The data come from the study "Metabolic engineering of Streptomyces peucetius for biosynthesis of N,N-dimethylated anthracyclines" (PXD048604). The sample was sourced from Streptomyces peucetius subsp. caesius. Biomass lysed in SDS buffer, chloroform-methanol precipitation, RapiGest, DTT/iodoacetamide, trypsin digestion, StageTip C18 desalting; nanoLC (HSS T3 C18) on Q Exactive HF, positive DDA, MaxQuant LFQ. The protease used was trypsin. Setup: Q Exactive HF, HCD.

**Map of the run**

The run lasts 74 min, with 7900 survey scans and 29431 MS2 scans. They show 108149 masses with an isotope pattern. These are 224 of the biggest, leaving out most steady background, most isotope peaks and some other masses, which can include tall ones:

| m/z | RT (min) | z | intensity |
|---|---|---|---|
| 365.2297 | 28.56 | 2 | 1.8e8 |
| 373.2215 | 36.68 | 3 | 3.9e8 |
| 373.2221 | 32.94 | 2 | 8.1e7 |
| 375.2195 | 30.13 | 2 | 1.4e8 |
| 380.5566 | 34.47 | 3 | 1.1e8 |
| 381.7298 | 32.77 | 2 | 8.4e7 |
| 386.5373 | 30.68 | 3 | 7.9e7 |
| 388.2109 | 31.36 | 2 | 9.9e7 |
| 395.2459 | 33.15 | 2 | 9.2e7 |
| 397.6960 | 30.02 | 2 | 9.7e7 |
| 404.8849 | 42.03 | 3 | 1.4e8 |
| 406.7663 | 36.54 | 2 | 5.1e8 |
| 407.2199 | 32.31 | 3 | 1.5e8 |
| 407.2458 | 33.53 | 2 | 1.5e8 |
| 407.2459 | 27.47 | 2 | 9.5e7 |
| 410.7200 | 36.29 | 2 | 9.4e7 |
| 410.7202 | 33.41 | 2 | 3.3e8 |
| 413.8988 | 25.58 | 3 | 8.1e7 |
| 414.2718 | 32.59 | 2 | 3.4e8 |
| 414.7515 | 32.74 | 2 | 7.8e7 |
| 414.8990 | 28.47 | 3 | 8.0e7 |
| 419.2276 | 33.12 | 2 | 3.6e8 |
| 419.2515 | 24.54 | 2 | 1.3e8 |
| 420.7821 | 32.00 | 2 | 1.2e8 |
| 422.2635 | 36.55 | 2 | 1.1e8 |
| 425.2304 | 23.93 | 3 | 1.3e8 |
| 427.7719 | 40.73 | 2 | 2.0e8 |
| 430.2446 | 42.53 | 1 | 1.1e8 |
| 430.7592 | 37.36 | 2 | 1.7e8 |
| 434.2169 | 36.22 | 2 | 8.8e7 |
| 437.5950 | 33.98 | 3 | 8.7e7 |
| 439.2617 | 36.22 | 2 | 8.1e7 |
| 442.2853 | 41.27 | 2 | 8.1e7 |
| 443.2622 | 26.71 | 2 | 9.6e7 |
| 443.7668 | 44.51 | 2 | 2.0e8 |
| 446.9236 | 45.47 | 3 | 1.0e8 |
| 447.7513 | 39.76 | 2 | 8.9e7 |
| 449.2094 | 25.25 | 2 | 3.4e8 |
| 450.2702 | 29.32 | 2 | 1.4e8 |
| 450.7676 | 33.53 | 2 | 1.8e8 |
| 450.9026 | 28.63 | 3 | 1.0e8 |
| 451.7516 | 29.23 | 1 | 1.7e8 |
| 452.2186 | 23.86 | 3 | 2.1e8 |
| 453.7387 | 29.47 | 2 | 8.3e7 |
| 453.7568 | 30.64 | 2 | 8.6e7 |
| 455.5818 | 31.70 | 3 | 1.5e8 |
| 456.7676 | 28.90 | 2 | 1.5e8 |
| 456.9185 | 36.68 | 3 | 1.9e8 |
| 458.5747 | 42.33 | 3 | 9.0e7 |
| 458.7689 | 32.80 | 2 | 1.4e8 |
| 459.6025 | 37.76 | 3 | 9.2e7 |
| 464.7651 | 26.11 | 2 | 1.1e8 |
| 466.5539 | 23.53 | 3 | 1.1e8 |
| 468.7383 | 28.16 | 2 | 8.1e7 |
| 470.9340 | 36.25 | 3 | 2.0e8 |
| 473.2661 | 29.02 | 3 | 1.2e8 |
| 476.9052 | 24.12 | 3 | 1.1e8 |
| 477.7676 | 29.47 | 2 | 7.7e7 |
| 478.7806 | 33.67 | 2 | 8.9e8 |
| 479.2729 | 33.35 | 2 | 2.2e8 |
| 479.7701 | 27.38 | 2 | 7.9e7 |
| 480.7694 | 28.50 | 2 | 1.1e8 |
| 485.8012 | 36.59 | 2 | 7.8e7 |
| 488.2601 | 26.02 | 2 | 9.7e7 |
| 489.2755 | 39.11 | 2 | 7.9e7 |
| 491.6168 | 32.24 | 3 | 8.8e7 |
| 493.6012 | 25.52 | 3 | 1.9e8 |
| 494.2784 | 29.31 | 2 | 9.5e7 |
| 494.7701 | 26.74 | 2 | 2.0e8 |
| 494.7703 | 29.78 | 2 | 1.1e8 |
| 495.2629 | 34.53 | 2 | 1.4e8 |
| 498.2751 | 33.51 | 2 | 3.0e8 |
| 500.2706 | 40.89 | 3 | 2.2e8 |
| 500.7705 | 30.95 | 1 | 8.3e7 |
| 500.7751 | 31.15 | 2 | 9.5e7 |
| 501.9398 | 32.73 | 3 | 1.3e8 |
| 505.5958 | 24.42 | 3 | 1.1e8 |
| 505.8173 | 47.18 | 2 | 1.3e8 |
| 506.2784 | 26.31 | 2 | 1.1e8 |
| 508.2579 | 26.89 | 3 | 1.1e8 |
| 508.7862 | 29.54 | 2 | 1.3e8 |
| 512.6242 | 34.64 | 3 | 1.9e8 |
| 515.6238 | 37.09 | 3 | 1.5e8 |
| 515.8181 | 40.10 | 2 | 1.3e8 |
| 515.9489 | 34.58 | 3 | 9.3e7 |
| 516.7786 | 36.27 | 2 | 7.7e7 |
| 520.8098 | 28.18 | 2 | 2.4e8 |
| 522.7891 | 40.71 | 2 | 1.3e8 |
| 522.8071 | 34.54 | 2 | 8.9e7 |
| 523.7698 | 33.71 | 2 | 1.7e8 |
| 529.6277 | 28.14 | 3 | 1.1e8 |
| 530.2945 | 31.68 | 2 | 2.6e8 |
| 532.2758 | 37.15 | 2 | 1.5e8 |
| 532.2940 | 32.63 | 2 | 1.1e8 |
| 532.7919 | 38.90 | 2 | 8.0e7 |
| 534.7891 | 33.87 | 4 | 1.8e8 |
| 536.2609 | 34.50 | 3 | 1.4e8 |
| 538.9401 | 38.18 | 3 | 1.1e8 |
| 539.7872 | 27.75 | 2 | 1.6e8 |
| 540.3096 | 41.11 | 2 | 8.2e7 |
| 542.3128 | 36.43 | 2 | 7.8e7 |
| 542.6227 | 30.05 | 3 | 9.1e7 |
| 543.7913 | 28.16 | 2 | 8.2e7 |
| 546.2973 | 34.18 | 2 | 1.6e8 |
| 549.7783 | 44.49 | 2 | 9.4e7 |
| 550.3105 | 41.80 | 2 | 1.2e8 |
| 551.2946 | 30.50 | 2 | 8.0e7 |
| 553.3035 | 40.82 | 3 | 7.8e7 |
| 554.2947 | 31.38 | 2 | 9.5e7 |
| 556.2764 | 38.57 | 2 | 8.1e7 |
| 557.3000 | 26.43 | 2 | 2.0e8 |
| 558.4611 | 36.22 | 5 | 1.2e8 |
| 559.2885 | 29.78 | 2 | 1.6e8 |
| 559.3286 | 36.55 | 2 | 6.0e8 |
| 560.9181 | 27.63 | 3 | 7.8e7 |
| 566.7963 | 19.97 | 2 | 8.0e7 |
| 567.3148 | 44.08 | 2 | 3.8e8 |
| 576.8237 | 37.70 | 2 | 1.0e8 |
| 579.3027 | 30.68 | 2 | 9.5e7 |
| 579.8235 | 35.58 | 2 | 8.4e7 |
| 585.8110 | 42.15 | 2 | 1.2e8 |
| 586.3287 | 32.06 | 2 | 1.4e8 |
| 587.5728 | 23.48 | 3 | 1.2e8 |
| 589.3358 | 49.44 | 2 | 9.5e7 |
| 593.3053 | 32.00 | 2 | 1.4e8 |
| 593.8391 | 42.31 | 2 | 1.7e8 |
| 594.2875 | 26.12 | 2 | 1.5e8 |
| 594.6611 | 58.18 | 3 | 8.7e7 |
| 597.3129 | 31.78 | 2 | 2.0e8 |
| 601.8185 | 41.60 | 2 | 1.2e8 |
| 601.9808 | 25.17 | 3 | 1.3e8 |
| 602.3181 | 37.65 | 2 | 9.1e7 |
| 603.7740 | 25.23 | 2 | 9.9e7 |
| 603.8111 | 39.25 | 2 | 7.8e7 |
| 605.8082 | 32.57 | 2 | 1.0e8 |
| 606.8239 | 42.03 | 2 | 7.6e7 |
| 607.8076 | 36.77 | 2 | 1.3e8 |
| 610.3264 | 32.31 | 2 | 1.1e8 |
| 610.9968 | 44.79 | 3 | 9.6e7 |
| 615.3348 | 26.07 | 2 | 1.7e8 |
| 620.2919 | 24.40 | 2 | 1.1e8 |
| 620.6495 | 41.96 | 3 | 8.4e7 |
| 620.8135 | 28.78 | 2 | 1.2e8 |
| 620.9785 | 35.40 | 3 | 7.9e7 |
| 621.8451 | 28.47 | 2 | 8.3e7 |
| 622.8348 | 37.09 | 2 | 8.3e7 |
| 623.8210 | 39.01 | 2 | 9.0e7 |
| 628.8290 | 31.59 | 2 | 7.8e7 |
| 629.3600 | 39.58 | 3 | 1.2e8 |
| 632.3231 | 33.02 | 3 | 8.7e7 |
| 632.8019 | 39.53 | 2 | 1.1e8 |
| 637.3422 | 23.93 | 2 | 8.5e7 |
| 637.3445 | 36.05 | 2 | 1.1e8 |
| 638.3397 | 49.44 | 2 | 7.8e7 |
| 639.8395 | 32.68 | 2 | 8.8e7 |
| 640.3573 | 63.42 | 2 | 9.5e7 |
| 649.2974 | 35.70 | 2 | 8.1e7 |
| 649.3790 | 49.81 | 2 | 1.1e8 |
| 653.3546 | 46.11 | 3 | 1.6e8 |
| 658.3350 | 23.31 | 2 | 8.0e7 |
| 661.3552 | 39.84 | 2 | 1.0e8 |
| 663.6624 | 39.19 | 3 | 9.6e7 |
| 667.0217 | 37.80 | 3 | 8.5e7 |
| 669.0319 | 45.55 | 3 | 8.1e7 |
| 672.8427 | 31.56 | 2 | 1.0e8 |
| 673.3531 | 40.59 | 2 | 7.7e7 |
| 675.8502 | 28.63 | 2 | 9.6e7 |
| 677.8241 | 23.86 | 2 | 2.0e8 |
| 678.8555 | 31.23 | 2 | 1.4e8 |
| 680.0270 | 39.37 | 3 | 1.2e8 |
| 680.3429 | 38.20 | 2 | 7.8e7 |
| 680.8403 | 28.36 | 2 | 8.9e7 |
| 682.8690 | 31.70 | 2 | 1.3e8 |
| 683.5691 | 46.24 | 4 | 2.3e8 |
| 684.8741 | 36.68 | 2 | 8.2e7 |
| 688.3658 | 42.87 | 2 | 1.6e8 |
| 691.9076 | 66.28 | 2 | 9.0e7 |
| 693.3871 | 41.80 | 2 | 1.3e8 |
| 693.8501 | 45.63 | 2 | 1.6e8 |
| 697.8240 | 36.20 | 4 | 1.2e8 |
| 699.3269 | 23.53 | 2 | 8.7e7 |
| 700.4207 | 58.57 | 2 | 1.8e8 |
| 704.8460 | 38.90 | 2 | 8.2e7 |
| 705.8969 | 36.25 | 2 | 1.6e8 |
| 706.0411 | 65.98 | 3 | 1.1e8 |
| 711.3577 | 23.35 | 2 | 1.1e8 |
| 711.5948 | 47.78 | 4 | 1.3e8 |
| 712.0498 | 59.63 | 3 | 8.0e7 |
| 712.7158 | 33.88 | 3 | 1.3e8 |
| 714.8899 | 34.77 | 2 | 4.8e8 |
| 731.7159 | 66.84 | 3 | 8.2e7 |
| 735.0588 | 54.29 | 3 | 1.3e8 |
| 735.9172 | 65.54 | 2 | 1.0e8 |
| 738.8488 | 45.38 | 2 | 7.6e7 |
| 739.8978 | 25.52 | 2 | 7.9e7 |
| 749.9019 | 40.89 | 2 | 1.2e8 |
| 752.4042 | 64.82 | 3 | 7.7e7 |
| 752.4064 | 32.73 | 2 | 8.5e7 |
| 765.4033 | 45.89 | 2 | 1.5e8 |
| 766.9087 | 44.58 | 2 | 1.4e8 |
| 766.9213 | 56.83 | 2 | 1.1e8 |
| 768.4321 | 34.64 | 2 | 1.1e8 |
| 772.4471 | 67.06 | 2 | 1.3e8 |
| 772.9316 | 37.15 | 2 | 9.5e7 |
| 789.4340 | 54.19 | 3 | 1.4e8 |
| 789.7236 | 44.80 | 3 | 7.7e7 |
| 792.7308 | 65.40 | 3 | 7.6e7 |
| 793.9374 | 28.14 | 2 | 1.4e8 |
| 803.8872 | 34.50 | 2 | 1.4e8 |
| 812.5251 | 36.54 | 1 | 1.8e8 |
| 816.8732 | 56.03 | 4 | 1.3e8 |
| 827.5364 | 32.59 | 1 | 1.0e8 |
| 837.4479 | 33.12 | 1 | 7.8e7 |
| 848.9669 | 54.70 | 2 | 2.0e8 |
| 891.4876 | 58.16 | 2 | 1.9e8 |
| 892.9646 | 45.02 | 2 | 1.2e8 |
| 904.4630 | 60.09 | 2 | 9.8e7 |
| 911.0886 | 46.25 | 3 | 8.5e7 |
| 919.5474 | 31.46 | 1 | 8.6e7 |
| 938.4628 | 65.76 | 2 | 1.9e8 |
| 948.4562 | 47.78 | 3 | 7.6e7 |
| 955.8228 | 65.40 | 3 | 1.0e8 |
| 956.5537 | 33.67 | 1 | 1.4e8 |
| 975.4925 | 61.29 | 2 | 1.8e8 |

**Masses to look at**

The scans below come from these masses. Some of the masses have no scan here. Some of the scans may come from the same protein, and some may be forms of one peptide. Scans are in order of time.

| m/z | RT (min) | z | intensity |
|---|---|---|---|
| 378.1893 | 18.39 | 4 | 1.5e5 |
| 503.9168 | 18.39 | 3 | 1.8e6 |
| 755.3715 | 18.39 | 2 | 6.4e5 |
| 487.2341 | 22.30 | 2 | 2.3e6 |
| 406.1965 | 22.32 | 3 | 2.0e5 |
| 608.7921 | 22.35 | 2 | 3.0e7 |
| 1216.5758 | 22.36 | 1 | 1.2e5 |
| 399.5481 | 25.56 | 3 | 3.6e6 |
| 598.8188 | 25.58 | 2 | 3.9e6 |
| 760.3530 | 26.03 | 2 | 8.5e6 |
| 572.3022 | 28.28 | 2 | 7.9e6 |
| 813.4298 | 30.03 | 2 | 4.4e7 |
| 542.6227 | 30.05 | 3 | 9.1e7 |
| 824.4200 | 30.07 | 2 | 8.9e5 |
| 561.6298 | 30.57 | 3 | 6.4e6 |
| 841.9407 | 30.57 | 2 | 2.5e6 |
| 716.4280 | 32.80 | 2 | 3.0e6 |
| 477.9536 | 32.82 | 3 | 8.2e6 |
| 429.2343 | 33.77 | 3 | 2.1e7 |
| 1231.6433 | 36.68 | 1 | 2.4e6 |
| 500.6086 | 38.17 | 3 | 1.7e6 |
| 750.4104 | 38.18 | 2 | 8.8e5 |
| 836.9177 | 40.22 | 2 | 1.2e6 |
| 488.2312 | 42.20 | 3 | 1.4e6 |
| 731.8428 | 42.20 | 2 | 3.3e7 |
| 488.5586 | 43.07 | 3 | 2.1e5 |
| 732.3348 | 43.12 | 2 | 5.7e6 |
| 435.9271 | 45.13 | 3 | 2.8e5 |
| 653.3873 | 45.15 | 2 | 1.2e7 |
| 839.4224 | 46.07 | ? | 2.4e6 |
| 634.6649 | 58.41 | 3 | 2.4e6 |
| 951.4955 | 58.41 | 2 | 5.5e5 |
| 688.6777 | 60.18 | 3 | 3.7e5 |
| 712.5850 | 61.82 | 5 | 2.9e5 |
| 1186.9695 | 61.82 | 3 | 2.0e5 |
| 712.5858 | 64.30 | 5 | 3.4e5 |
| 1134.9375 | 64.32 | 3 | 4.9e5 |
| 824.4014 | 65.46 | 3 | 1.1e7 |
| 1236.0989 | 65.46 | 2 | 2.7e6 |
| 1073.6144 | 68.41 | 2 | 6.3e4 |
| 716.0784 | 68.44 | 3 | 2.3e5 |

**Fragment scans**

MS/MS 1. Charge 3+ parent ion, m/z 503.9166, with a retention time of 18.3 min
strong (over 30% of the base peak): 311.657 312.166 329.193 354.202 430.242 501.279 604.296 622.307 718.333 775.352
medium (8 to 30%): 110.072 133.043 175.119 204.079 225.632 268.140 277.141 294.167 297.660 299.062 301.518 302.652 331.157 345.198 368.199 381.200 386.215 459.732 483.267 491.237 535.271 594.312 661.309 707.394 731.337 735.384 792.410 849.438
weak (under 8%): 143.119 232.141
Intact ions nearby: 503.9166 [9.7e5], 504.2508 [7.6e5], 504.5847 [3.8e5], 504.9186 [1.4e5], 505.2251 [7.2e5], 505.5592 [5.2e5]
Best match: HRSPGSIGGC[+57.0215]ATPGR (0.99)
Protein: Large ribosomal subunit protein uL3 (rplC, A0ABY6IA71)
Annotation: 175.119 y1, 232.141 y2, 329.193 y3, 430.242 y4, 501.279 y5, 661.309 y6, 331.157 y6^2, 718.333 y7, 775.352 y8, 294.167 b2, 381.200 b3, 535.271 b5, 268.140 b5^2, 622.307 b6, 311.657 b6^2, 735.384 b7, 368.199 b7^2, 792.410 b8, 849.438 b9, 312.166 y3-NH3, 483.267 y5-H2O, 277.141 b2-NH3, 604.296 b6-H2O, 302.652 b6-H2O^2, 594.312 a6, 707.394 a7, 110.072 immonium H, 133.043 immonium C(cam)

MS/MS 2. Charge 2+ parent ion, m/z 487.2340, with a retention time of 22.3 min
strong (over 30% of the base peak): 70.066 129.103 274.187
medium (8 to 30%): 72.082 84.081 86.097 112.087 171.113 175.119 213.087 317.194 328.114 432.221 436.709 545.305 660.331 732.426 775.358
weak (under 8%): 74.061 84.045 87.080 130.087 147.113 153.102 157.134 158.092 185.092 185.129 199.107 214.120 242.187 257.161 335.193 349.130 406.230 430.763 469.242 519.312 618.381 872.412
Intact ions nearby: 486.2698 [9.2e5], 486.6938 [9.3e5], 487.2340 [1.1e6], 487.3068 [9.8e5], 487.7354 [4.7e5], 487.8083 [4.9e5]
Best match: TPDDLDAAR (0.99)
Protein: Malonyl CoA-acyl carrier protein transacylase (OGH68_10880, A0ABY6I4P2)
Annotation: 175.119 y1, 317.194 y3, 432.221 y4, 545.305 y5, 660.331 y6, 775.358 y7, 872.412 y8, 436.709 y8^2, 199.107 b2, 158.092 y1-NH3, 74.061 a1, 171.113 a2, 185.092 PD-CO internal, 213.087 PD internal, 328.114 PDD internal, 70.066 immonium P, 86.097 immonium L/I, 112.087 immonium R-NH3
Likely interfering peptide: LKNVIASTK, 2+, precursor 487.31. Ions: 147.113 y1, 242.187 b2, 335.193 y3, 406.230 y4, 519.312 y5, 618.381 y6, 732.426 y7

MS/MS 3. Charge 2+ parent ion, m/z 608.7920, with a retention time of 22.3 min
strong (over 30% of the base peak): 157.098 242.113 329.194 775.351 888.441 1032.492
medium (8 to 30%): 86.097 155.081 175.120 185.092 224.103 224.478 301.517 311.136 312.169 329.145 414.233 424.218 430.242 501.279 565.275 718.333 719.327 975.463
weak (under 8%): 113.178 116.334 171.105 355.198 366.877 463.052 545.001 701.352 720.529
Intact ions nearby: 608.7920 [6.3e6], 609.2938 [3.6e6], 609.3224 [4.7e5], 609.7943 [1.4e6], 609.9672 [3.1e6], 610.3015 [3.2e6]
Compared with scan 1, this peptide measures about 293.16 Da lighter. The peaks in common include that scan's y1, y3, y4, y5, y7 and y8. Moved by the same mass: that scan's b5 to 242.113 (b3 here), b6 to 329.145 (b4 here).
Best match: SPGSIGGC[+57.0215]ATPGR (0.99)
Protein: Large ribosomal subunit protein uL3 (rplC, A0ABY6IA71)
Annotation: 175.120 y1, 329.194 y3, 430.242 y4, 501.279 y5, 718.333 y7, 775.351 y8, 888.441 y9, 975.463 y10, 1032.492 y11, 565.275 y12^2, 185.092 b2, 242.113 b3, 329.145 b4, 312.169 y3-NH3, 224.103 b3-H2O, 311.136 b4-H2O, 424.218 b5-H2O, 157.098 a2, 155.081 PG internal, 355.198 PGSI internal, 86.097 immonium L/I

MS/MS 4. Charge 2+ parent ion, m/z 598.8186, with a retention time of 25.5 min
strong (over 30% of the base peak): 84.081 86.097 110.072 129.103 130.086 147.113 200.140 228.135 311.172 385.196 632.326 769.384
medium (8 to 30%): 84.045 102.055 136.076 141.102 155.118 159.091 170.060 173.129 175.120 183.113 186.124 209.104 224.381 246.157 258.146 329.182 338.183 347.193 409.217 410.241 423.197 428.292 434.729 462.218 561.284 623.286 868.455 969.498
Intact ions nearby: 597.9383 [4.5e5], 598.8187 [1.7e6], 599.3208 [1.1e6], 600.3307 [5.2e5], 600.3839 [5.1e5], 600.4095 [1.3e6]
Best match: NLTVHAVDAEK (0.99)
Protein: Large ribosomal subunit protein uL3 (rplC, A0ABY6IA71)
Annotation: 147.113 y1, 347.193 y3, 462.218 y4, 561.284 y5, 632.326 y6, 769.384 y7, 385.196 y7^2, 868.455 y8, 434.729 y8^2, 969.498 y9, 228.135 b2, 329.182 b3, 129.103 y1-H2O, 130.086 y1-NH3, 258.146 y2-H2O, 311.172 b3-H2O, 410.241 b4-H2O, 200.140 a2, 209.104 HA internal, 338.183 TVH internal, 409.217 TVHA internal, 423.197 HAVD internal, 84.045 immonium E-H2O, 84.081 immonium K-NH3, 86.097 immonium L/I, 102.055 immonium E, 110.072 immonium H

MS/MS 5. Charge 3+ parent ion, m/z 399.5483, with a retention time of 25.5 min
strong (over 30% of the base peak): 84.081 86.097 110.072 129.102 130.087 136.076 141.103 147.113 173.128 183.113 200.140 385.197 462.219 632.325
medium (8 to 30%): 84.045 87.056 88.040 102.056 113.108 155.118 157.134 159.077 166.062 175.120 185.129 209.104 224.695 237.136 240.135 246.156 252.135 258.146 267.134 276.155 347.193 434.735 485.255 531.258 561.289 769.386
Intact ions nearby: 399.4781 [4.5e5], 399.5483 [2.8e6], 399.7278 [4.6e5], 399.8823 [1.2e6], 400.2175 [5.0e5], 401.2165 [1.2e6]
Same neutral mass as scan 4, at another charge and at about the same time. Shared peaks include that scan's y1, y3, y4, y5, y6, y7, y7^2 and y8^2.
Best match: NLTVHAVDAEK (0.99)
Protein: Large ribosomal subunit protein uL3 (rplC, A0ABY6IA71)
Annotation: 147.113 y1, 276.155 y2, 347.193 y3, 462.219 y4, 561.289 y5, 632.325 y6, 769.386 y7, 385.197 y7^2, 434.735 y8^2, 485.255 y9^2, 129.102 y1-H2O, 130.087 y1-NH3, 258.146 y2-H2O, 87.056 a1, 200.140 a2, 209.104 HA internal, 237.136 VH internal, 84.045 immonium E-H2O, 84.081 immonium K-NH3, 86.097 immonium L/I, 88.040 immonium D, 102.056 immonium E, 110.072 immonium H

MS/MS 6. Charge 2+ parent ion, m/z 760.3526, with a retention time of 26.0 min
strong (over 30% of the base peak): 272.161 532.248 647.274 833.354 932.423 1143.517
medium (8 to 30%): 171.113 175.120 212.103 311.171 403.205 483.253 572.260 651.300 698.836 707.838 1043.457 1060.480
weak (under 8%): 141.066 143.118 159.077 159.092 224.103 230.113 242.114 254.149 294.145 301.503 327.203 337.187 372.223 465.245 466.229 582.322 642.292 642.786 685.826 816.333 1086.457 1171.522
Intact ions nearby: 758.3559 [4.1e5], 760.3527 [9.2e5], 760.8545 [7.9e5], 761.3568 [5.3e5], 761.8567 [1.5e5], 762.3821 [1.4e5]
Best match: [+57.0215]-LGMTQVWDENNR (0.45); LGM[+57.0215]TQVWDENNR (0.20)
These differ only in where the modification sits.
Protein: Large ribosomal subunit protein uL3 (rplC, A0ABY6IA71), if the peptide is right
Annotation (first sequence): 175.120 y1, 403.205 y3, 532.248 y4, 647.274 y5, 833.354 y6, 932.423 y7, 1060.480 y8, 171.113 b1, 816.333 y6-NH3, 1043.457 y8-NH3, 1143.517 y9-H2O, 572.260 y9-H2O^2, 143.118 a1, 212.103 TQ-H2O internal, 230.113 TQ internal, 159.092 immonium W

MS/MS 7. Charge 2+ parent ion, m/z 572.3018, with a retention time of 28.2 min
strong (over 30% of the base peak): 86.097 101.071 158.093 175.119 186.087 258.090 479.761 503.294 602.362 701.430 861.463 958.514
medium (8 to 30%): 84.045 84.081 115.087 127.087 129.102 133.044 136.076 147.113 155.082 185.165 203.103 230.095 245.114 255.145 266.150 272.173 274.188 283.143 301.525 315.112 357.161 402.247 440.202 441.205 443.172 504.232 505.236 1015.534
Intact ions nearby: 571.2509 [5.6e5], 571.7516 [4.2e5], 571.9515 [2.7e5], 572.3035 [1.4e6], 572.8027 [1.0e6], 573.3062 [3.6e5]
Best match: [+57.0215]-AGPC[+57.0215]VVTQVR (0.90)
Protein: Large ribosomal subunit protein uL3 (rplC, A0ABY6IA71)
Annotation: 175.119 y1, 274.188 y2, 402.247 y3, 503.294 y4, 602.362 y5, 701.430 y6, 861.463 y7, 958.514 y8, 479.761 y8^2, 1015.534 y9, 186.087 b2, 283.143 b3, 443.172 b4, 101.071 a1, 158.093 a2, 255.145 a3, 127.087 GP-CO internal, 155.082 GP internal, 230.095 PC[+57.0215]-CO internal, 258.090 PC[+57.0215] internal, 315.112 GPC[+57.0215] internal, 357.161 PC[+57.0215]V internal, 84.045 immonium Q-NH3, 133.044 immonium C(cam)

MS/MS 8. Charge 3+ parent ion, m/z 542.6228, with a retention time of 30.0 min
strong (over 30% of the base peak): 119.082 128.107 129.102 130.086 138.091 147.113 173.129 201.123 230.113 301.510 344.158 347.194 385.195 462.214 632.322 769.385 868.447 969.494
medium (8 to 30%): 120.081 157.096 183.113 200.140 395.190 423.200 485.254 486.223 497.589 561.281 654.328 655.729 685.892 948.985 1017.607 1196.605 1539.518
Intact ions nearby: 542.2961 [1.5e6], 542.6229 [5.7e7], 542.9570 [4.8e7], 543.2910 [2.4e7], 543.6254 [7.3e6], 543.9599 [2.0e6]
Against scan 5, this peptide measures about 429.22 Da heavier. Shared peaks include scan 5's y1, y3, y4, y5, y6, y7, y7^2 and y9^2.
Best match: VTTQNLTVHAVDAEK (0.99)
Protein: Large ribosomal subunit protein uL3 (rplC, A0ABY6IA71)
Annotation: 147.113 y1, 347.194 y3, 462.214 y4, 561.281 y5, 632.322 y6, 769.385 y7, 385.195 y7^2, 868.447 y8, 969.494 y9, 485.254 y9^2, 1196.605 y11, 201.123 b2, 129.102 y1-H2O, 130.086 y1-NH3, 654.328 y12-NH3^2, 183.113 b2-H2O, 173.129 a2, 230.113 TQ internal, 344.158 TQN internal, 423.200 HAVD internal

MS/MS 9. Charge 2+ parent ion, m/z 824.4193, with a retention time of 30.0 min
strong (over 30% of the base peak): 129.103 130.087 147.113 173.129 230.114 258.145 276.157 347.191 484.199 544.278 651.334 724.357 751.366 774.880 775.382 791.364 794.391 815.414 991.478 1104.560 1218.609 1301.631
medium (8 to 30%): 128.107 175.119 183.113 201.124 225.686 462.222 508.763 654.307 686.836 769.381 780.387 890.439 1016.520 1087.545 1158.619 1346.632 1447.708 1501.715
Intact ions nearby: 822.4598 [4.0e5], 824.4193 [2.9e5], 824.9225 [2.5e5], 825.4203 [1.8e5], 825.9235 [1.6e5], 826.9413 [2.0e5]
Against scan 8, the neutral mass is about 21.98 Da heavier. The peaks in common include that scan's b2, y1 and y3. Shifted by that mass: that scan's y4 to 484.199, y6 to 654.307, y7 to 791.364, y8 to 890.439, y9 to 991.478.
Best match: VTTQNLTVHAVDAEK with a sodium ion in place of a proton (+21.982 Da); the site is not settled (0.90)
Protein: Large ribosomal subunit protein uL3 (rplC, A0ABY6IA71)
Annotation: 147.113 y1, 276.157 y2, 347.191 y3, 484.199 y4, 654.307 y6, 791.364 y7, 890.439 y8, 991.478 y9, 1104.560 y10, 1218.609 y11, 1447.708 y13, 724.357 y13^2, 774.880 y14^2, 201.124 b2, 544.278 b5, 1301.631 b12, 651.334 b12^2, 686.836 b13^2, 1501.715 b14, 751.366 b14^2, 129.103 y1-H2O, 130.087 y1-NH3, 258.145 y2-H2O, 1087.545 y10-NH3, 183.113 b2-H2O, 173.129 a2, 815.414 prec-H2O^2, 230.114 TQ internal, 775.382 y14^2 M+1

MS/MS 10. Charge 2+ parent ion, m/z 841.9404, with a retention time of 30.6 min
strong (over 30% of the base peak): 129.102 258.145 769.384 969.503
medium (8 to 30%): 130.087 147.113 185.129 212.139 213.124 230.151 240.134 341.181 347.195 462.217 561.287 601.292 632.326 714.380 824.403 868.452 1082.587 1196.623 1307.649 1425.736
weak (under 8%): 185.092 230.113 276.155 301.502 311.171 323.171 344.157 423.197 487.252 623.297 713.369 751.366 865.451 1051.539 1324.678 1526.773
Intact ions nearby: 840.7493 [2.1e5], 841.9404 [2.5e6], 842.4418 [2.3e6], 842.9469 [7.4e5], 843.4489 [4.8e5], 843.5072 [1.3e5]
Compared with scan 8, this peptide measures about 57.02 Da heavier. The peaks in common include that scan's y3, y4, y5, y6, y7, y8, y9 and y11. Moved by the same mass: scan 8's b2 to 258.145.
Best match: [+57.0215]-VTTQNLTVHAVDAEK (0.85)
Protein: Large ribosomal subunit protein uL3 (rplC, A0ABY6IA71)
Annotation: 147.113 y1, 276.155 y2, 347.195 y3, 462.217 y4, 561.287 y5, 632.326 y6, 769.384 y7, 868.452 y8, 969.503 y9, 1082.587 y10, 1196.623 y11, 1324.678 y12, 1425.736 y13, 713.369 y13^2, 1526.773 y14, 258.145 b2, 487.252 b4, 601.292 b5, 714.380 b6, 1051.539 b9, 130.087 y1-NH3, 751.366 y7-H2O, 1307.649 y12-NH3, 240.134 b2-H2O, 341.181 b3-H2O, 129.102 a1, 230.151 a2, 230.113 TQ internal, 344.157 TQN internal, 423.197 HAVD internal

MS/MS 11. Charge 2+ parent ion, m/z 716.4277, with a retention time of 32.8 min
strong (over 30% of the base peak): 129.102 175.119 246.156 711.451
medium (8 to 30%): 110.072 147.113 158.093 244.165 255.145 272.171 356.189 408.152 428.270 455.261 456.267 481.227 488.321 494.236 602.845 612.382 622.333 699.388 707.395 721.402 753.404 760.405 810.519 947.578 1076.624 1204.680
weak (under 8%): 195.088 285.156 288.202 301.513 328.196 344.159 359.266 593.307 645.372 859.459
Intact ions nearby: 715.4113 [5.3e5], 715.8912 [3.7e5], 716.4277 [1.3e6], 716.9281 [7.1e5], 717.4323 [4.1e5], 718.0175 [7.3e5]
Best match: KVGAEHVVGVALPR (0.99)
Annotation: 175.119 y1, 272.171 y2, 612.382 y6, 711.451 y7, 810.519 y8, 947.578 y9, 1076.624 y10, 1204.680 y12, 602.845 y12^2, 622.333 b6, 721.402 b7, 158.093 y1-NH3, 255.145 y2-NH3, 110.072 immonium H

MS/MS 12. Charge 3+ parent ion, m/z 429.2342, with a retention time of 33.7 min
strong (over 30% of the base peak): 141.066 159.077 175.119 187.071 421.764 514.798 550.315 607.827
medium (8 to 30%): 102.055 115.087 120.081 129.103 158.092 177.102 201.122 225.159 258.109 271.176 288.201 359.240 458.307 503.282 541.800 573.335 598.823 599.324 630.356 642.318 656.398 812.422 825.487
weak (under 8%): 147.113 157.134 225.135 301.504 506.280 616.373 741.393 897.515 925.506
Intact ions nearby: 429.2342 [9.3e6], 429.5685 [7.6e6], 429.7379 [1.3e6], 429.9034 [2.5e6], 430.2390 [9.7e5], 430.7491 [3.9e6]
Best match: ADAGELRDVALR (0.99)
Annotation: 175.119 y1, 288.201 y2, 359.240 y3, 458.307 y4, 573.335 y5, 421.764 y7^2, 514.798 y9^2, 550.315 y10^2, 607.827 y11^2, 187.071 b2, 258.109 b3, 158.092 y1-NH3, 271.176 y2-NH3, 825.487 y7-NH3, 506.280 y9-NH3^2, 541.800 y10-NH3^2, 598.823 y11-H2O^2, 159.077 a2, 102.055 immonium E, 599.324 y11-H2O^2 M+1

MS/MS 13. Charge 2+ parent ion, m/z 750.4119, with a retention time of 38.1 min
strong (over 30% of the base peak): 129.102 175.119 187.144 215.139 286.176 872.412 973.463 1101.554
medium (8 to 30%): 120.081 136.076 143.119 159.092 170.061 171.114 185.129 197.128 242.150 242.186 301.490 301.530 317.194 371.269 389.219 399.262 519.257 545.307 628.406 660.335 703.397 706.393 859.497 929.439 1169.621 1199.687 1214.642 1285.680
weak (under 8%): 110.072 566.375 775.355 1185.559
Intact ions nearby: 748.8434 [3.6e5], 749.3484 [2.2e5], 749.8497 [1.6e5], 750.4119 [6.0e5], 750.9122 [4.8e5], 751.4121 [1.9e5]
Compared with scan 2, this peptide measures about 526.36 Da heavier. The peaks in common include scan 2's y1, y3, y5, y6, y7 and y8.
Best match: TLALKTPDDLDAAR (0.99)
Protein: Malonyl CoA-acyl carrier protein transacylase (OGH68_10880, A0ABY6I4P2)
Annotation: 175.119 y1, 317.194 y3, 545.307 y5, 660.335 y6, 775.355 y7, 872.412 y8, 973.463 y9, 1101.554 y10, 1214.642 y11, 1285.680 y12, 215.139 b2, 286.176 b3, 399.262 b4, 628.406 b6, 197.128 b2-H2O, 187.144 a2, 371.269 a4, 185.129 LA internal, 242.186 LK internal

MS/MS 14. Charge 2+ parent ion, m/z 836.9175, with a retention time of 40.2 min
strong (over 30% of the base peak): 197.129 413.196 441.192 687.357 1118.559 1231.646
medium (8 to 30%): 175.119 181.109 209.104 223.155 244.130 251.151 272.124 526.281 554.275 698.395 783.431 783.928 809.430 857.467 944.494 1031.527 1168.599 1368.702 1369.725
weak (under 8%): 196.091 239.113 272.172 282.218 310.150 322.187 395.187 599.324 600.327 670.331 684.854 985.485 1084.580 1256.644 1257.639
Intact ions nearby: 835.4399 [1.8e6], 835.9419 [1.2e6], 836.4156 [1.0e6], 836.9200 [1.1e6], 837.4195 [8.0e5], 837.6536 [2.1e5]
Best match: MTAHISSSGIPWQTR at M+1 (0.99)
Annotation: 175.119 y1, 687.357 y5, 857.467 y7, 944.494 y8, 1031.527 y9, 1118.559 y10, 1231.646 y11, 1368.702 y12, 684.854 y12^2, 441.192 b4, 554.275 b5, 985.485 b10, 670.331 y5-NH3, 413.196 a4, 526.281 a5, 181.109 AH-CO internal, 209.104 AH internal, 223.155 HI-CO internal, 251.151 HI internal, 310.150 TAH internal, 322.187 AHI internal

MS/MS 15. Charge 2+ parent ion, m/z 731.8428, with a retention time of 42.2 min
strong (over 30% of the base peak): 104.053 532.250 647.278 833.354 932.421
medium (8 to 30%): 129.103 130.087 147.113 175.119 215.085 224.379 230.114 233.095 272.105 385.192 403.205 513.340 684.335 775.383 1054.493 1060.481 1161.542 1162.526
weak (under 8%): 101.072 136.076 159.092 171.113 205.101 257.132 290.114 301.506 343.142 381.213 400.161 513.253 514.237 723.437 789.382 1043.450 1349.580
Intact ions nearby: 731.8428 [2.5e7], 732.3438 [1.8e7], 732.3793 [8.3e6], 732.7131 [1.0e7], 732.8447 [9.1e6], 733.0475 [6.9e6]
Best match: LGMTQVWDENNR (0.99)
Protein: Large ribosomal subunit protein uL3 (rplC, A0ABY6IA71)
Annotation: 175.119 y1, 532.250 y4, 647.278 y5, 833.354 y6, 932.421 y7, 1161.542 y9, 1349.580 y11, 171.113 b2, 403.205 b4, 1060.481 b9, 385.192 b4-H2O, 513.253 b5-H2O, 514.237 b5-NH3, 1043.450 b9-NH3, 205.101 MT-CO internal, 215.085 MT-H2O internal, 230.114 TQ internal, 233.095 MT internal, 101.072 immonium Q, 104.053 immonium M, 159.092 immonium W

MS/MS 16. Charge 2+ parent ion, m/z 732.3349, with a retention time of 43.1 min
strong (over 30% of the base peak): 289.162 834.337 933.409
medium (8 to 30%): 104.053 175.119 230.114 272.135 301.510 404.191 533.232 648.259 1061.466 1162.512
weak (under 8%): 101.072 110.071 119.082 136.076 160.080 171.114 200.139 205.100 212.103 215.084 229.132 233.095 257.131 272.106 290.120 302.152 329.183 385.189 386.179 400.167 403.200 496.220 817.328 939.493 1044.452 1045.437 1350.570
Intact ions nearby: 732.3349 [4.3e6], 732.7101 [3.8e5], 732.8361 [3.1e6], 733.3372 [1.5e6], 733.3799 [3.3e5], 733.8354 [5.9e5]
Against scan 15, this peptide measures about 0.98 Da heavier. The peaks in common include scan 15's b2, b4 and y1. Moved by the same mass: that scan's y4 to 533.232, y5 to 648.259, y6 to 834.337, y7 to 933.409, y9 to 1162.512.
Best match: LGMTQVWDEN[+0.9840]NR (0.98)
Protein: Large ribosomal subunit protein uL3 (rplC, A0ABY6IA71)
Annotation: 175.119 y1, 289.162 y2, 404.191 y3, 533.232 y4, 648.259 y5, 834.337 y6, 933.409 y7, 1061.466 y8, 1162.512 y9, 1350.570 y11, 171.114 b2, 302.152 b3, 403.200 b4, 272.135 y2-NH3, 386.179 y3-H2O, 1044.452 y8-NH3, 385.189 b4-H2O, 205.100 MT-CO internal, 212.103 TQ-H2O internal, 215.084 MT-H2O internal, 230.114 TQ internal, 233.095 MT internal, 272.106 GMT-H2O internal, 290.120 GMT internal, 329.183 TQV internal, 101.072 immonium Q, 104.053 immonium M

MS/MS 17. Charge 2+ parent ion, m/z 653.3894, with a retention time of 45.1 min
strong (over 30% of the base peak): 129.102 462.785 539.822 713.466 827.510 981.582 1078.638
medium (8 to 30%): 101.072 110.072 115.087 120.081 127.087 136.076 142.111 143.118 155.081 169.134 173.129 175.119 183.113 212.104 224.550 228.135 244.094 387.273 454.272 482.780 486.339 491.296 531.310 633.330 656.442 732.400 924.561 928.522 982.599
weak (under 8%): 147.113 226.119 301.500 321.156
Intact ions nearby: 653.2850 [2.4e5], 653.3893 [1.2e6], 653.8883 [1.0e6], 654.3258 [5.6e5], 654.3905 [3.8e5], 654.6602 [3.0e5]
Best match: GAVPGPNGGLVLVR (0.99)
Protein: Large ribosomal subunit protein uL3 (rplC, A0ABY6IA71)
Annotation: 175.119 y1, 387.273 y3, 486.339 y4, 656.442 y6, 713.466 y7, 827.510 y8, 924.561 y9, 462.785 y9^2, 981.582 y10, 491.296 y10^2, 1078.638 y11, 539.822 y11^2, 228.135 b3, 454.272 y9-NH3^2, 482.780 y10-NH3^2, 531.310 y11-NH3^2, 101.072 a2, 127.087 PG-CO internal, 155.081 PG internal, 212.104 PN internal

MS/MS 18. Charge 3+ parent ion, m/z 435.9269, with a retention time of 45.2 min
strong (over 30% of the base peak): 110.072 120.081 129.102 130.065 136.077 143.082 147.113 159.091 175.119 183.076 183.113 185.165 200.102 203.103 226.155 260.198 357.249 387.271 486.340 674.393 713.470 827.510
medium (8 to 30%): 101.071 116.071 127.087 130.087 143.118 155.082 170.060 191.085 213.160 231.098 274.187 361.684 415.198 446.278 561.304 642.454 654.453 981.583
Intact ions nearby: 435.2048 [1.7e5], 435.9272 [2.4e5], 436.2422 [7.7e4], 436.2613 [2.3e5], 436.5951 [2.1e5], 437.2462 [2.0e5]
Same neutral mass as scan 17, in a different charge state and at about the same time. Recurring here: that scan's y1, y3, y4, y7, y8 and y10.
Best match: GAVPGPNGGLVLVR (0.99)
Protein: Large ribosomal subunit protein uL3 (rplC, A0ABY6IA71)
Annotation: 175.119 y1, 274.187 y2, 387.271 y3, 486.340 y4, 713.470 y7, 827.510 y8, 981.583 y10, 101.071 a2

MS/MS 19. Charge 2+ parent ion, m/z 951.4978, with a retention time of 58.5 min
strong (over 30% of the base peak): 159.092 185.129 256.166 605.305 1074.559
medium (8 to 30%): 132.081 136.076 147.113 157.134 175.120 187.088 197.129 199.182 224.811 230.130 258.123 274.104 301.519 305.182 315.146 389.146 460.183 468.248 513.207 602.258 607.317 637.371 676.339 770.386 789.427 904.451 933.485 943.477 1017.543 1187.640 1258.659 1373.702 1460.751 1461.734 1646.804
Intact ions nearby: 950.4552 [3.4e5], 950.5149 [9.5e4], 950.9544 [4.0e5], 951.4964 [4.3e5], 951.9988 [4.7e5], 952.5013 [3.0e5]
Best match: IAAWSDAIGLDLAHYGTK (0.99)
Protein: Malonyl CoA-acyl carrier protein transacylase (OGH68_10880, A0ABY6I4P2)
Annotation: 147.113 y1, 305.182 y3, 468.248 y4, 605.305 y5, 676.339 y6, 789.427 y7, 904.451 y8, 1017.543 y9, 1074.559 y10, 1187.640 y11, 1258.659 y12, 1373.702 y13, 1460.751 y14, 1646.804 y15, 185.129 b2, 256.166 b3, 157.134 a2, 230.130 AW-CO internal, 258.123 AW internal, 274.104 SDA internal, 389.146 WSD internal, 460.183 AWSD internal, 136.076 immonium Y, 159.092 immonium W

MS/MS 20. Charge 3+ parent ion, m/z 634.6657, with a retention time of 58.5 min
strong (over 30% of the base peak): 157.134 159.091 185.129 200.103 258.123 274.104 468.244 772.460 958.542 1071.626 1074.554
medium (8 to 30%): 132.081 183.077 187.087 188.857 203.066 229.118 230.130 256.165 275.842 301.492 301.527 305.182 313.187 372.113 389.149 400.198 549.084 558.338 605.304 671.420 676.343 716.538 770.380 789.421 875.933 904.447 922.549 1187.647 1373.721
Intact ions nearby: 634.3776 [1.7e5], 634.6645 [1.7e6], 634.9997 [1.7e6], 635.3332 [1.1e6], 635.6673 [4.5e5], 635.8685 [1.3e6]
The same neutral mass as scan 19, in a different charge state and at about the same time. Shared peaks include scan 19's y4, y5, y6, y7, y8, y10, y11 and y13.
Best match: IAAWSDAIGLDLAHYGTK (0.99)
Protein: Malonyl CoA-acyl carrier protein transacylase (OGH68_10880, A0ABY6I4P2)
Annotation: 305.182 y3, 468.244 y4, 605.304 y5, 676.343 y6, 789.421 y7, 904.447 y8, 1074.554 y10, 1187.647 y11, 1373.721 y13, 185.129 b2, 256.165 b3, 157.134 a2, 203.066 SD internal, 229.118 LD internal, 230.130 AW-CO internal, 258.123 AW internal, 274.104 SDA internal, 159.091 immonium W

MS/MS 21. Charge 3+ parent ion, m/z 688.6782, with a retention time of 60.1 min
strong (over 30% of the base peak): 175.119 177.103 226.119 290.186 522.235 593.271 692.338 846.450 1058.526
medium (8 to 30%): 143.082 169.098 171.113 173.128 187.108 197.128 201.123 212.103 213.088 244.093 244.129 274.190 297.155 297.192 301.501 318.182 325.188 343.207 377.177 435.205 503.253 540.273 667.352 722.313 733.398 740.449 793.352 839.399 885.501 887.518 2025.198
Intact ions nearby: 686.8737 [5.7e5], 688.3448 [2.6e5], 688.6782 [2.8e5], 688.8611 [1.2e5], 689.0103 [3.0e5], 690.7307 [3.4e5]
Best match: AATVAGDVPALEEFVASC[+57.0215]QK at M+1 (0.90)
Annotation: 435.205 y3, 522.235 y4, 593.271 y5, 692.338 y6, 839.399 y7, 143.082 b2, 244.129 b3, 226.119 b3-H2O, 325.188 b4-H2O, 244.093 AGD internal, 318.182 FVA internal

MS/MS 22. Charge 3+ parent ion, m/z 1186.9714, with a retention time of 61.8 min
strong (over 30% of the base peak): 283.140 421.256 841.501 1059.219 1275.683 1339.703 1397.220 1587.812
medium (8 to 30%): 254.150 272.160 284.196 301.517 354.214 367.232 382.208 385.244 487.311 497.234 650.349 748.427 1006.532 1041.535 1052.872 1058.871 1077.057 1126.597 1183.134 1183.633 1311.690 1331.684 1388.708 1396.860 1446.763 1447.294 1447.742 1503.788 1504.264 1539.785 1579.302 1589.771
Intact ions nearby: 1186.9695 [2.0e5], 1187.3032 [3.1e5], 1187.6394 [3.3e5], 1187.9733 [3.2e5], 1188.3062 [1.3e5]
Best match: LGLTPANVN[+0.9840]GAGQIVAAGTAEQLAALAEDKPEGVRR (0.85)
Protein: Malonyl CoA-acyl carrier protein transacylase (OGH68_10880, A0ABY6I4P2)
Annotation: 487.311 y4, 841.501 y7, 421.256 y7^2, 1041.535 y20^2, 1077.057 y21^2, 1126.597 y22^2, 1183.134 y23^2, 1275.683 y25^2, 1339.703 y27^2, 1397.220 y28^2, 1446.763 y29^2, 1503.788 y30^2, 1587.812 y32^2, 284.196 b3, 385.244 b4, 1388.708 y28-NH3^2, 1579.302 y32-NH3^2, 367.232 b4-H2O, 650.349 b7-NH3, 748.427 b8-H2O, 254.150 GLT-H2O internal, 272.160 GLT internal, 283.140 PAN internal, 382.208 PANV internal, 497.234 PANVN[+0.9840] internal, 1183.633 y23^2 M+1

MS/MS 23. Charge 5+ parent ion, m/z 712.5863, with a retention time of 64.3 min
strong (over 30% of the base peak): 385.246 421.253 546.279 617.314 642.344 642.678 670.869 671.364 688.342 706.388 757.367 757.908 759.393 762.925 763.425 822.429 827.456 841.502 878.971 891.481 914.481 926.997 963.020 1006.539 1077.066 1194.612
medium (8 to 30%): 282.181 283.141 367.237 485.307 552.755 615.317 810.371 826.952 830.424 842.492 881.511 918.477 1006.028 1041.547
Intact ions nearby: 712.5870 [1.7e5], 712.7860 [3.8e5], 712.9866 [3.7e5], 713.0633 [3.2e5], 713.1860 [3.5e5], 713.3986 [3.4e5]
Same neutral mass as scan 22, at another charge, but 2 min later. The peaks in common include scan 22's b4, y7, y7^2, y20^2 and y21^2.
Best match: LGLTPANVN[+0.9840]GAGQIVAAGTAEQLAALAEDKPEGVRR (0.70); LGLTPAN[+0.9840]VNGAGQIVAAGTAEQLAALAEDKPEGVRR (0.10)
These differ only in where the modification sits.
Protein: Malonyl CoA-acyl carrier protein transacylase (OGH68_10880, A0ABY6I4P2)
Annotation (first sequence): 841.502 y7, 421.253 y7^2, 670.869 y12^2, 706.388 y13^2, 762.925 y14^2, 826.952 y15^2, 891.481 y16^2, 926.997 y17^2, 1006.028 y19^2, 1041.547 y20^2, 1077.066 y21^2, 385.246 b4, 1194.612 b13, 918.477 y17-NH3^2, 367.237 b4-H2O, 283.141 PAN internal, 763.425 y14^2 M+1, 827.456 y15^2 M+1

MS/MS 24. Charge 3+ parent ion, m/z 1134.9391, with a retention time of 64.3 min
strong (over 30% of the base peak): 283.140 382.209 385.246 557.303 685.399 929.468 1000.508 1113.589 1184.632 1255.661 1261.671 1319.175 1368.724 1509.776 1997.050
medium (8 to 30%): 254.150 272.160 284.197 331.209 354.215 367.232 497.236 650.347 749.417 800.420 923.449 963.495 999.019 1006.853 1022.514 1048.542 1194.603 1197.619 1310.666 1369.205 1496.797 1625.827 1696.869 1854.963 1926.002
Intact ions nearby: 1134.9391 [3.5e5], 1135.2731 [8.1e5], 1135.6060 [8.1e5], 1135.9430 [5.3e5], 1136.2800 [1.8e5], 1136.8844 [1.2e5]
Compared with scan 22, the neutral mass is about 156.10 Da lighter. Recurring here: scan 22's b3 and b4. Moved by the same mass, divided by the ion's charge: that scan's y4 to 331.209 (y3 here), y7 to 685.399 (y6 here), y20^2 to 963.495 (y19^2 here), y21^2 to 999.019 (y20^2 here), y22^2 to 1048.542 (y21^2 here).
Best match: LGLTPANVN[+0.9840]GAGQIVAAGTAEQLAALAEDKPEGVR (0.98)
Protein: Malonyl CoA-acyl carrier protein transacylase (OGH68_10880, A0ABY6I4P2)
Annotation: 331.209 y3, 557.303 y5, 685.399 y6, 800.420 y7, 929.468 y8, 1000.508 y9, 1113.589 y10, 1184.632 y11, 1255.661 y12, 1368.724 y13, 1496.797 y14, 1625.827 y15, 1696.869 y16, 1854.963 y18, 1926.002 y19, 963.495 y19^2, 1997.050 y20, 999.019 y20^2, 1048.542 y21^2, 1197.619 y24^2, 1261.671 y26^2, 1319.175 y27^2, 1509.776 y31^2, 284.197 b3, 385.246 b4, 1194.603 b13, 1310.666 y27-NH3^2, 367.232 b4-H2O, 650.347 b7-NH3, 749.417 b8-NH3, 254.150 GLT-H2O internal, 272.160 GLT internal, 283.140 PAN internal, 382.209 PANV internal, 497.236 PANVN[+0.9840] internal

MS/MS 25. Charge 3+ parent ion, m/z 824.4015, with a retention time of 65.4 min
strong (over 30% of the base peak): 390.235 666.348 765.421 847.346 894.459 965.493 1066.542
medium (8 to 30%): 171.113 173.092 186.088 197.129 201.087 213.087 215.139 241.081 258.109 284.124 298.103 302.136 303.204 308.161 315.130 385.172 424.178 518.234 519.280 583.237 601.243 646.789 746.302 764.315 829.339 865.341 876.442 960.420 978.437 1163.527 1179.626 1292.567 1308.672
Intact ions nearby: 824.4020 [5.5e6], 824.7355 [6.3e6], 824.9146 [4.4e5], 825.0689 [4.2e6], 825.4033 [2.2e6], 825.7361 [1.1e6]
Best match: TPDASEYTLGQEITAEVFESGVK (0.99)
Protein: Large ribosomal subunit protein uL3 (rplC, A0ABY6IA71)
Annotation: 303.204 y3, 390.235 y4, 519.280 y5, 666.348 y6, 765.421 y7, 894.459 y8, 965.493 y9, 1066.542 y10, 1179.626 y11, 1308.672 y12, 385.172 b4, 601.243 b6, 764.315 b7, 978.437 b9, 1163.527 b11, 1292.567 b12, 876.442 y8-H2O, 583.237 b6-H2O, 746.302 b7-H2O, 847.346 b8-H2O, 171.113 a2, 173.092 TA internal, 186.088 GQ internal, 197.129 TL-H2O internal, 201.087 AE internal, 213.087 PD internal, 215.139 TL internal, 258.109 QE internal, 284.124 PDA internal, 302.136 TAE internal, 315.130 GQE internal

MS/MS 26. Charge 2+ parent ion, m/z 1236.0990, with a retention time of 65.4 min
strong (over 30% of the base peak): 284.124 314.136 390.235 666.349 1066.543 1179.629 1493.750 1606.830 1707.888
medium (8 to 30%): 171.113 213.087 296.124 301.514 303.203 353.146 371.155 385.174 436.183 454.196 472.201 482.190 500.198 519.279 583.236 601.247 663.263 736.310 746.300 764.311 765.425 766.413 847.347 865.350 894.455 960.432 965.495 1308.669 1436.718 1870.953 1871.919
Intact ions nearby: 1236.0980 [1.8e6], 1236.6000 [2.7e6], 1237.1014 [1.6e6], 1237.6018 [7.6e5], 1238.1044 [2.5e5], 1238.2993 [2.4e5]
Same neutral mass as scan 25, in a different charge state and at about the same time. The peaks in common include scan 25's y5, y6, y7, y8, y9, y10, y11 and y12.
Best match: TPDASEYTLGQEITAEVFESGVK (0.99)
Protein: Large ribosomal subunit protein uL3 (rplC, A0ABY6IA71)
Annotation: 303.203 y3, 390.235 y4, 519.279 y5, 666.349 y6, 765.425 y7, 894.455 y8, 965.495 y9, 1066.543 y10, 1179.629 y11, 1308.669 y12, 1436.718 y13, 1493.750 y14, 1606.830 y15, 1707.888 y16, 1870.953 y17, 314.136 b3, 385.174 b4, 472.201 b5, 601.247 b6, 764.311 b7, 865.350 b8, 296.124 b3-H2O, 454.196 b5-H2O, 583.236 b6-H2O, 746.300 b7-H2O, 847.347 b8-H2O, 960.432 b9-H2O, 171.113 a2, 736.310 a7, 213.087 PD internal, 284.124 PDA internal, 371.155 PDAS internal, 500.198 PDASE internal, 663.263 PDASEY internal

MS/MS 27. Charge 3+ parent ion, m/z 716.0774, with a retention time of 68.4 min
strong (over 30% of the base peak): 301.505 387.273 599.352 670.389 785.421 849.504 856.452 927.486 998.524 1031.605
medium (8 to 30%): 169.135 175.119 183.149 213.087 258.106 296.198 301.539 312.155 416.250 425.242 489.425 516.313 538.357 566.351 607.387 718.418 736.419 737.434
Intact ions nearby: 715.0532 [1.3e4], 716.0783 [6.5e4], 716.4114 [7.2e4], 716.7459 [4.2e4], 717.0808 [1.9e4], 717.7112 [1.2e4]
Best match: LPDVPLTLLSVAAADAPDVLR (0.99)
Annotation: 175.119 y1, 387.273 y3, 599.352 y5, 670.389 y6, 785.421 y7, 856.452 y8, 927.486 y9, 998.524 y10, 425.242 b4, 736.419 b7, 849.504 b8, 718.418 b7-H2O, 1031.605 b10-H2O, 183.149 a2, 213.087 PD internal, 258.106 AAD internal, 312.155 PDV internal, 538.357 PLTLL internal

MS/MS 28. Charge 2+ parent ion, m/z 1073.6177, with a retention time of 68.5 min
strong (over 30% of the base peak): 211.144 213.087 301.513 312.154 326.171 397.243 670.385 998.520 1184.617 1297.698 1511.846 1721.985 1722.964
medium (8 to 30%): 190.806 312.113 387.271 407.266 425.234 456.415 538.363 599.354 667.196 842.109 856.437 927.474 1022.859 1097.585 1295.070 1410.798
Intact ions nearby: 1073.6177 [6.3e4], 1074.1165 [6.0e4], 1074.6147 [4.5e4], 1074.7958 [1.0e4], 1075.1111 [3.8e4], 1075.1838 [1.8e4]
Same neutral mass as scan 27, in a different charge state and at about the same time. The peaks in common include scan 27's b4, y3, y5, y6, y8, y9 and y10.
Best match: LPDVPLTLLSVAAADAPDVLR (0.99)
Annotation: 387.271 y3, 599.354 y5, 670.385 y6, 856.437 y8, 927.474 y9, 998.520 y10, 1097.585 y11, 1184.617 y12, 1297.698 y13, 1410.798 y14, 1511.846 y15, 1721.985 y17, 211.144 b2, 326.171 b3, 425.234 b4, 397.243 a4, 213.087 PD internal, 312.154 PDV internal

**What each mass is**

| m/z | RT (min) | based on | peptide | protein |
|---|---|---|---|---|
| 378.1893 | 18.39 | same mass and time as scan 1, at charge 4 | HRSPGSIGGC[+57.0215]ATPGR | rplC |
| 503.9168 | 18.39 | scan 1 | HRSPGSIGGC[+57.0215]ATPGR | rplC |
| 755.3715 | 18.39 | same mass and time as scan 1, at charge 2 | HRSPGSIGGC[+57.0215]ATPGR | rplC |
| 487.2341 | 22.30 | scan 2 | TPDDLDAAR | Malonyl CoA-acyl carrier protein transacylase (A0ABY6I4P2) |
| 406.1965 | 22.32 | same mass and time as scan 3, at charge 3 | SPGSIGGC[+57.0215]ATPGR | rplC |
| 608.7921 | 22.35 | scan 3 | SPGSIGGC[+57.0215]ATPGR | rplC |
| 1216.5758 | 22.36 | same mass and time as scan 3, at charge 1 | SPGSIGGC[+57.0215]ATPGR | rplC |
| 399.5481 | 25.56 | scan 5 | NLTVHAVDAEK | rplC |
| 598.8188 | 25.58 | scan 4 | NLTVHAVDAEK | rplC |
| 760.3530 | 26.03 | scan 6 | [+57.0215]-LGMTQVWDENNR (only a guess) | rplC, if the peptide is right |
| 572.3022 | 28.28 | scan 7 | [+57.0215]-AGPC[+57.0215]VVTQVR | rplC |
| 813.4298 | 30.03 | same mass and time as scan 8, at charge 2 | VTTQNLTVHAVDAEK | rplC |
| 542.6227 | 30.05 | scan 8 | VTTQNLTVHAVDAEK | rplC |
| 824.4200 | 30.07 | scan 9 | VTTQNLTVHAVDAEK with a sodium ion in place of a proton (+21.982 Da) (unlocalised) | rplC |
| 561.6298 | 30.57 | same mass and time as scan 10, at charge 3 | [+57.0215]-VTTQNLTVHAVDAEK | rplC |
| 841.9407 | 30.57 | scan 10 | [+57.0215]-VTTQNLTVHAVDAEK | rplC |
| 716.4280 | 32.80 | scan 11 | KVGAEHVVGVALPR | - |
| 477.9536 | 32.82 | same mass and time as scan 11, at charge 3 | KVGAEHVVGVALPR | - |
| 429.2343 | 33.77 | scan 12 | ADAGELRDVALR | - |
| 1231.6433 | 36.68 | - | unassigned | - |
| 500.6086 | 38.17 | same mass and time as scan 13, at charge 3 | TLALKTPDDLDAAR | Malonyl CoA-acyl carrier protein transacylase (A0ABY6I4P2) |
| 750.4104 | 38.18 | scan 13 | TLALKTPDDLDAAR | Malonyl CoA-acyl carrier protein transacylase (A0ABY6I4P2) |
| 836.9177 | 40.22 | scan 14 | MTAHISSSGIPWQTR at M+1 | - |
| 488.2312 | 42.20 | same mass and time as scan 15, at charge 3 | LGMTQVWDENNR | rplC |
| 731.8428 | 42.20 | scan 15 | LGMTQVWDENNR | rplC |
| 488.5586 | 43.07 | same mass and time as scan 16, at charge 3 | LGMTQVWDEN[+0.9840]NR | rplC |
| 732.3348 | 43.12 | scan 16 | LGMTQVWDEN[+0.9840]NR | rplC |
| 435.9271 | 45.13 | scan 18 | GAVPGPNGGLVLVR | rplC |
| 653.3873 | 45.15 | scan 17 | GAVPGPNGGLVLVR | rplC |
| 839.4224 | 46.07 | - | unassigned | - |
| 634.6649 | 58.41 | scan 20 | IAAWSDAIGLDLAHYGTK | Malonyl CoA-acyl carrier protein transacylase (A0ABY6I4P2) |
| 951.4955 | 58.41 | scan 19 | IAAWSDAIGLDLAHYGTK | Malonyl CoA-acyl carrier protein transacylase (A0ABY6I4P2) |
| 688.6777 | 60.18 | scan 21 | AATVAGDVPALEEFVASC[+57.0215]QK at M+1 | - |
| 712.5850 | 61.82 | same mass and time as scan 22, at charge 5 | LGLTPANVN[+0.9840]GAGQIVAAGTAEQLAALAEDKPEGVRR | Malonyl CoA-acyl carrier protein transacylase (A0ABY6I4P2) |
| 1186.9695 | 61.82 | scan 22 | LGLTPANVN[+0.9840]GAGQIVAAGTAEQLAALAEDKPEGVRR | Malonyl CoA-acyl carrier protein transacylase (A0ABY6I4P2) |
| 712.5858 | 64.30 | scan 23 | LGLTPANVN[+0.9840]GAGQIVAAGTAEQLAALAEDKPEGVRR (site uncertain) | Malonyl CoA-acyl carrier protein transacylase (A0ABY6I4P2) |
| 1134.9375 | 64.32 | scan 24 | LGLTPANVN[+0.9840]GAGQIVAAGTAEQLAALAEDKPEGVR | Malonyl CoA-acyl carrier protein transacylase (A0ABY6I4P2) |
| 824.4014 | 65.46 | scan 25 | TPDASEYTLGQEITAEVFESGVK | rplC |
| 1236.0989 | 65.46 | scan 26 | TPDASEYTLGQEITAEVFESGVK | rplC |
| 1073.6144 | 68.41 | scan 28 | LPDVPLTLLSVAAADAPDVLR | - |
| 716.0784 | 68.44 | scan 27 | LPDVPLTLLSVAAADAPDVLR | - |

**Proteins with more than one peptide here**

- Scans 1, 3, 4, 5, 7, 8, 9, 10, 15, 16, 17, 18, 25 and 26: 8 peptides of Large ribosomal subunit protein uL3 (rplC, A0ABY6IA71). These scans cover residues 13-24, 33-42, 88-110, 144-158, 174-188 and 195-208 of its 214 residues. Scan 6 may belong here too.
- Scans 2, 13, 19, 20, 22, 23 and 24: 5 peptides of Malonyl CoA-acyl carrier protein transacylase (OGH68_10880, A0ABY6I4P2). These scans cover residues 30-47, 144-179 and 283-296 of its 305 residues.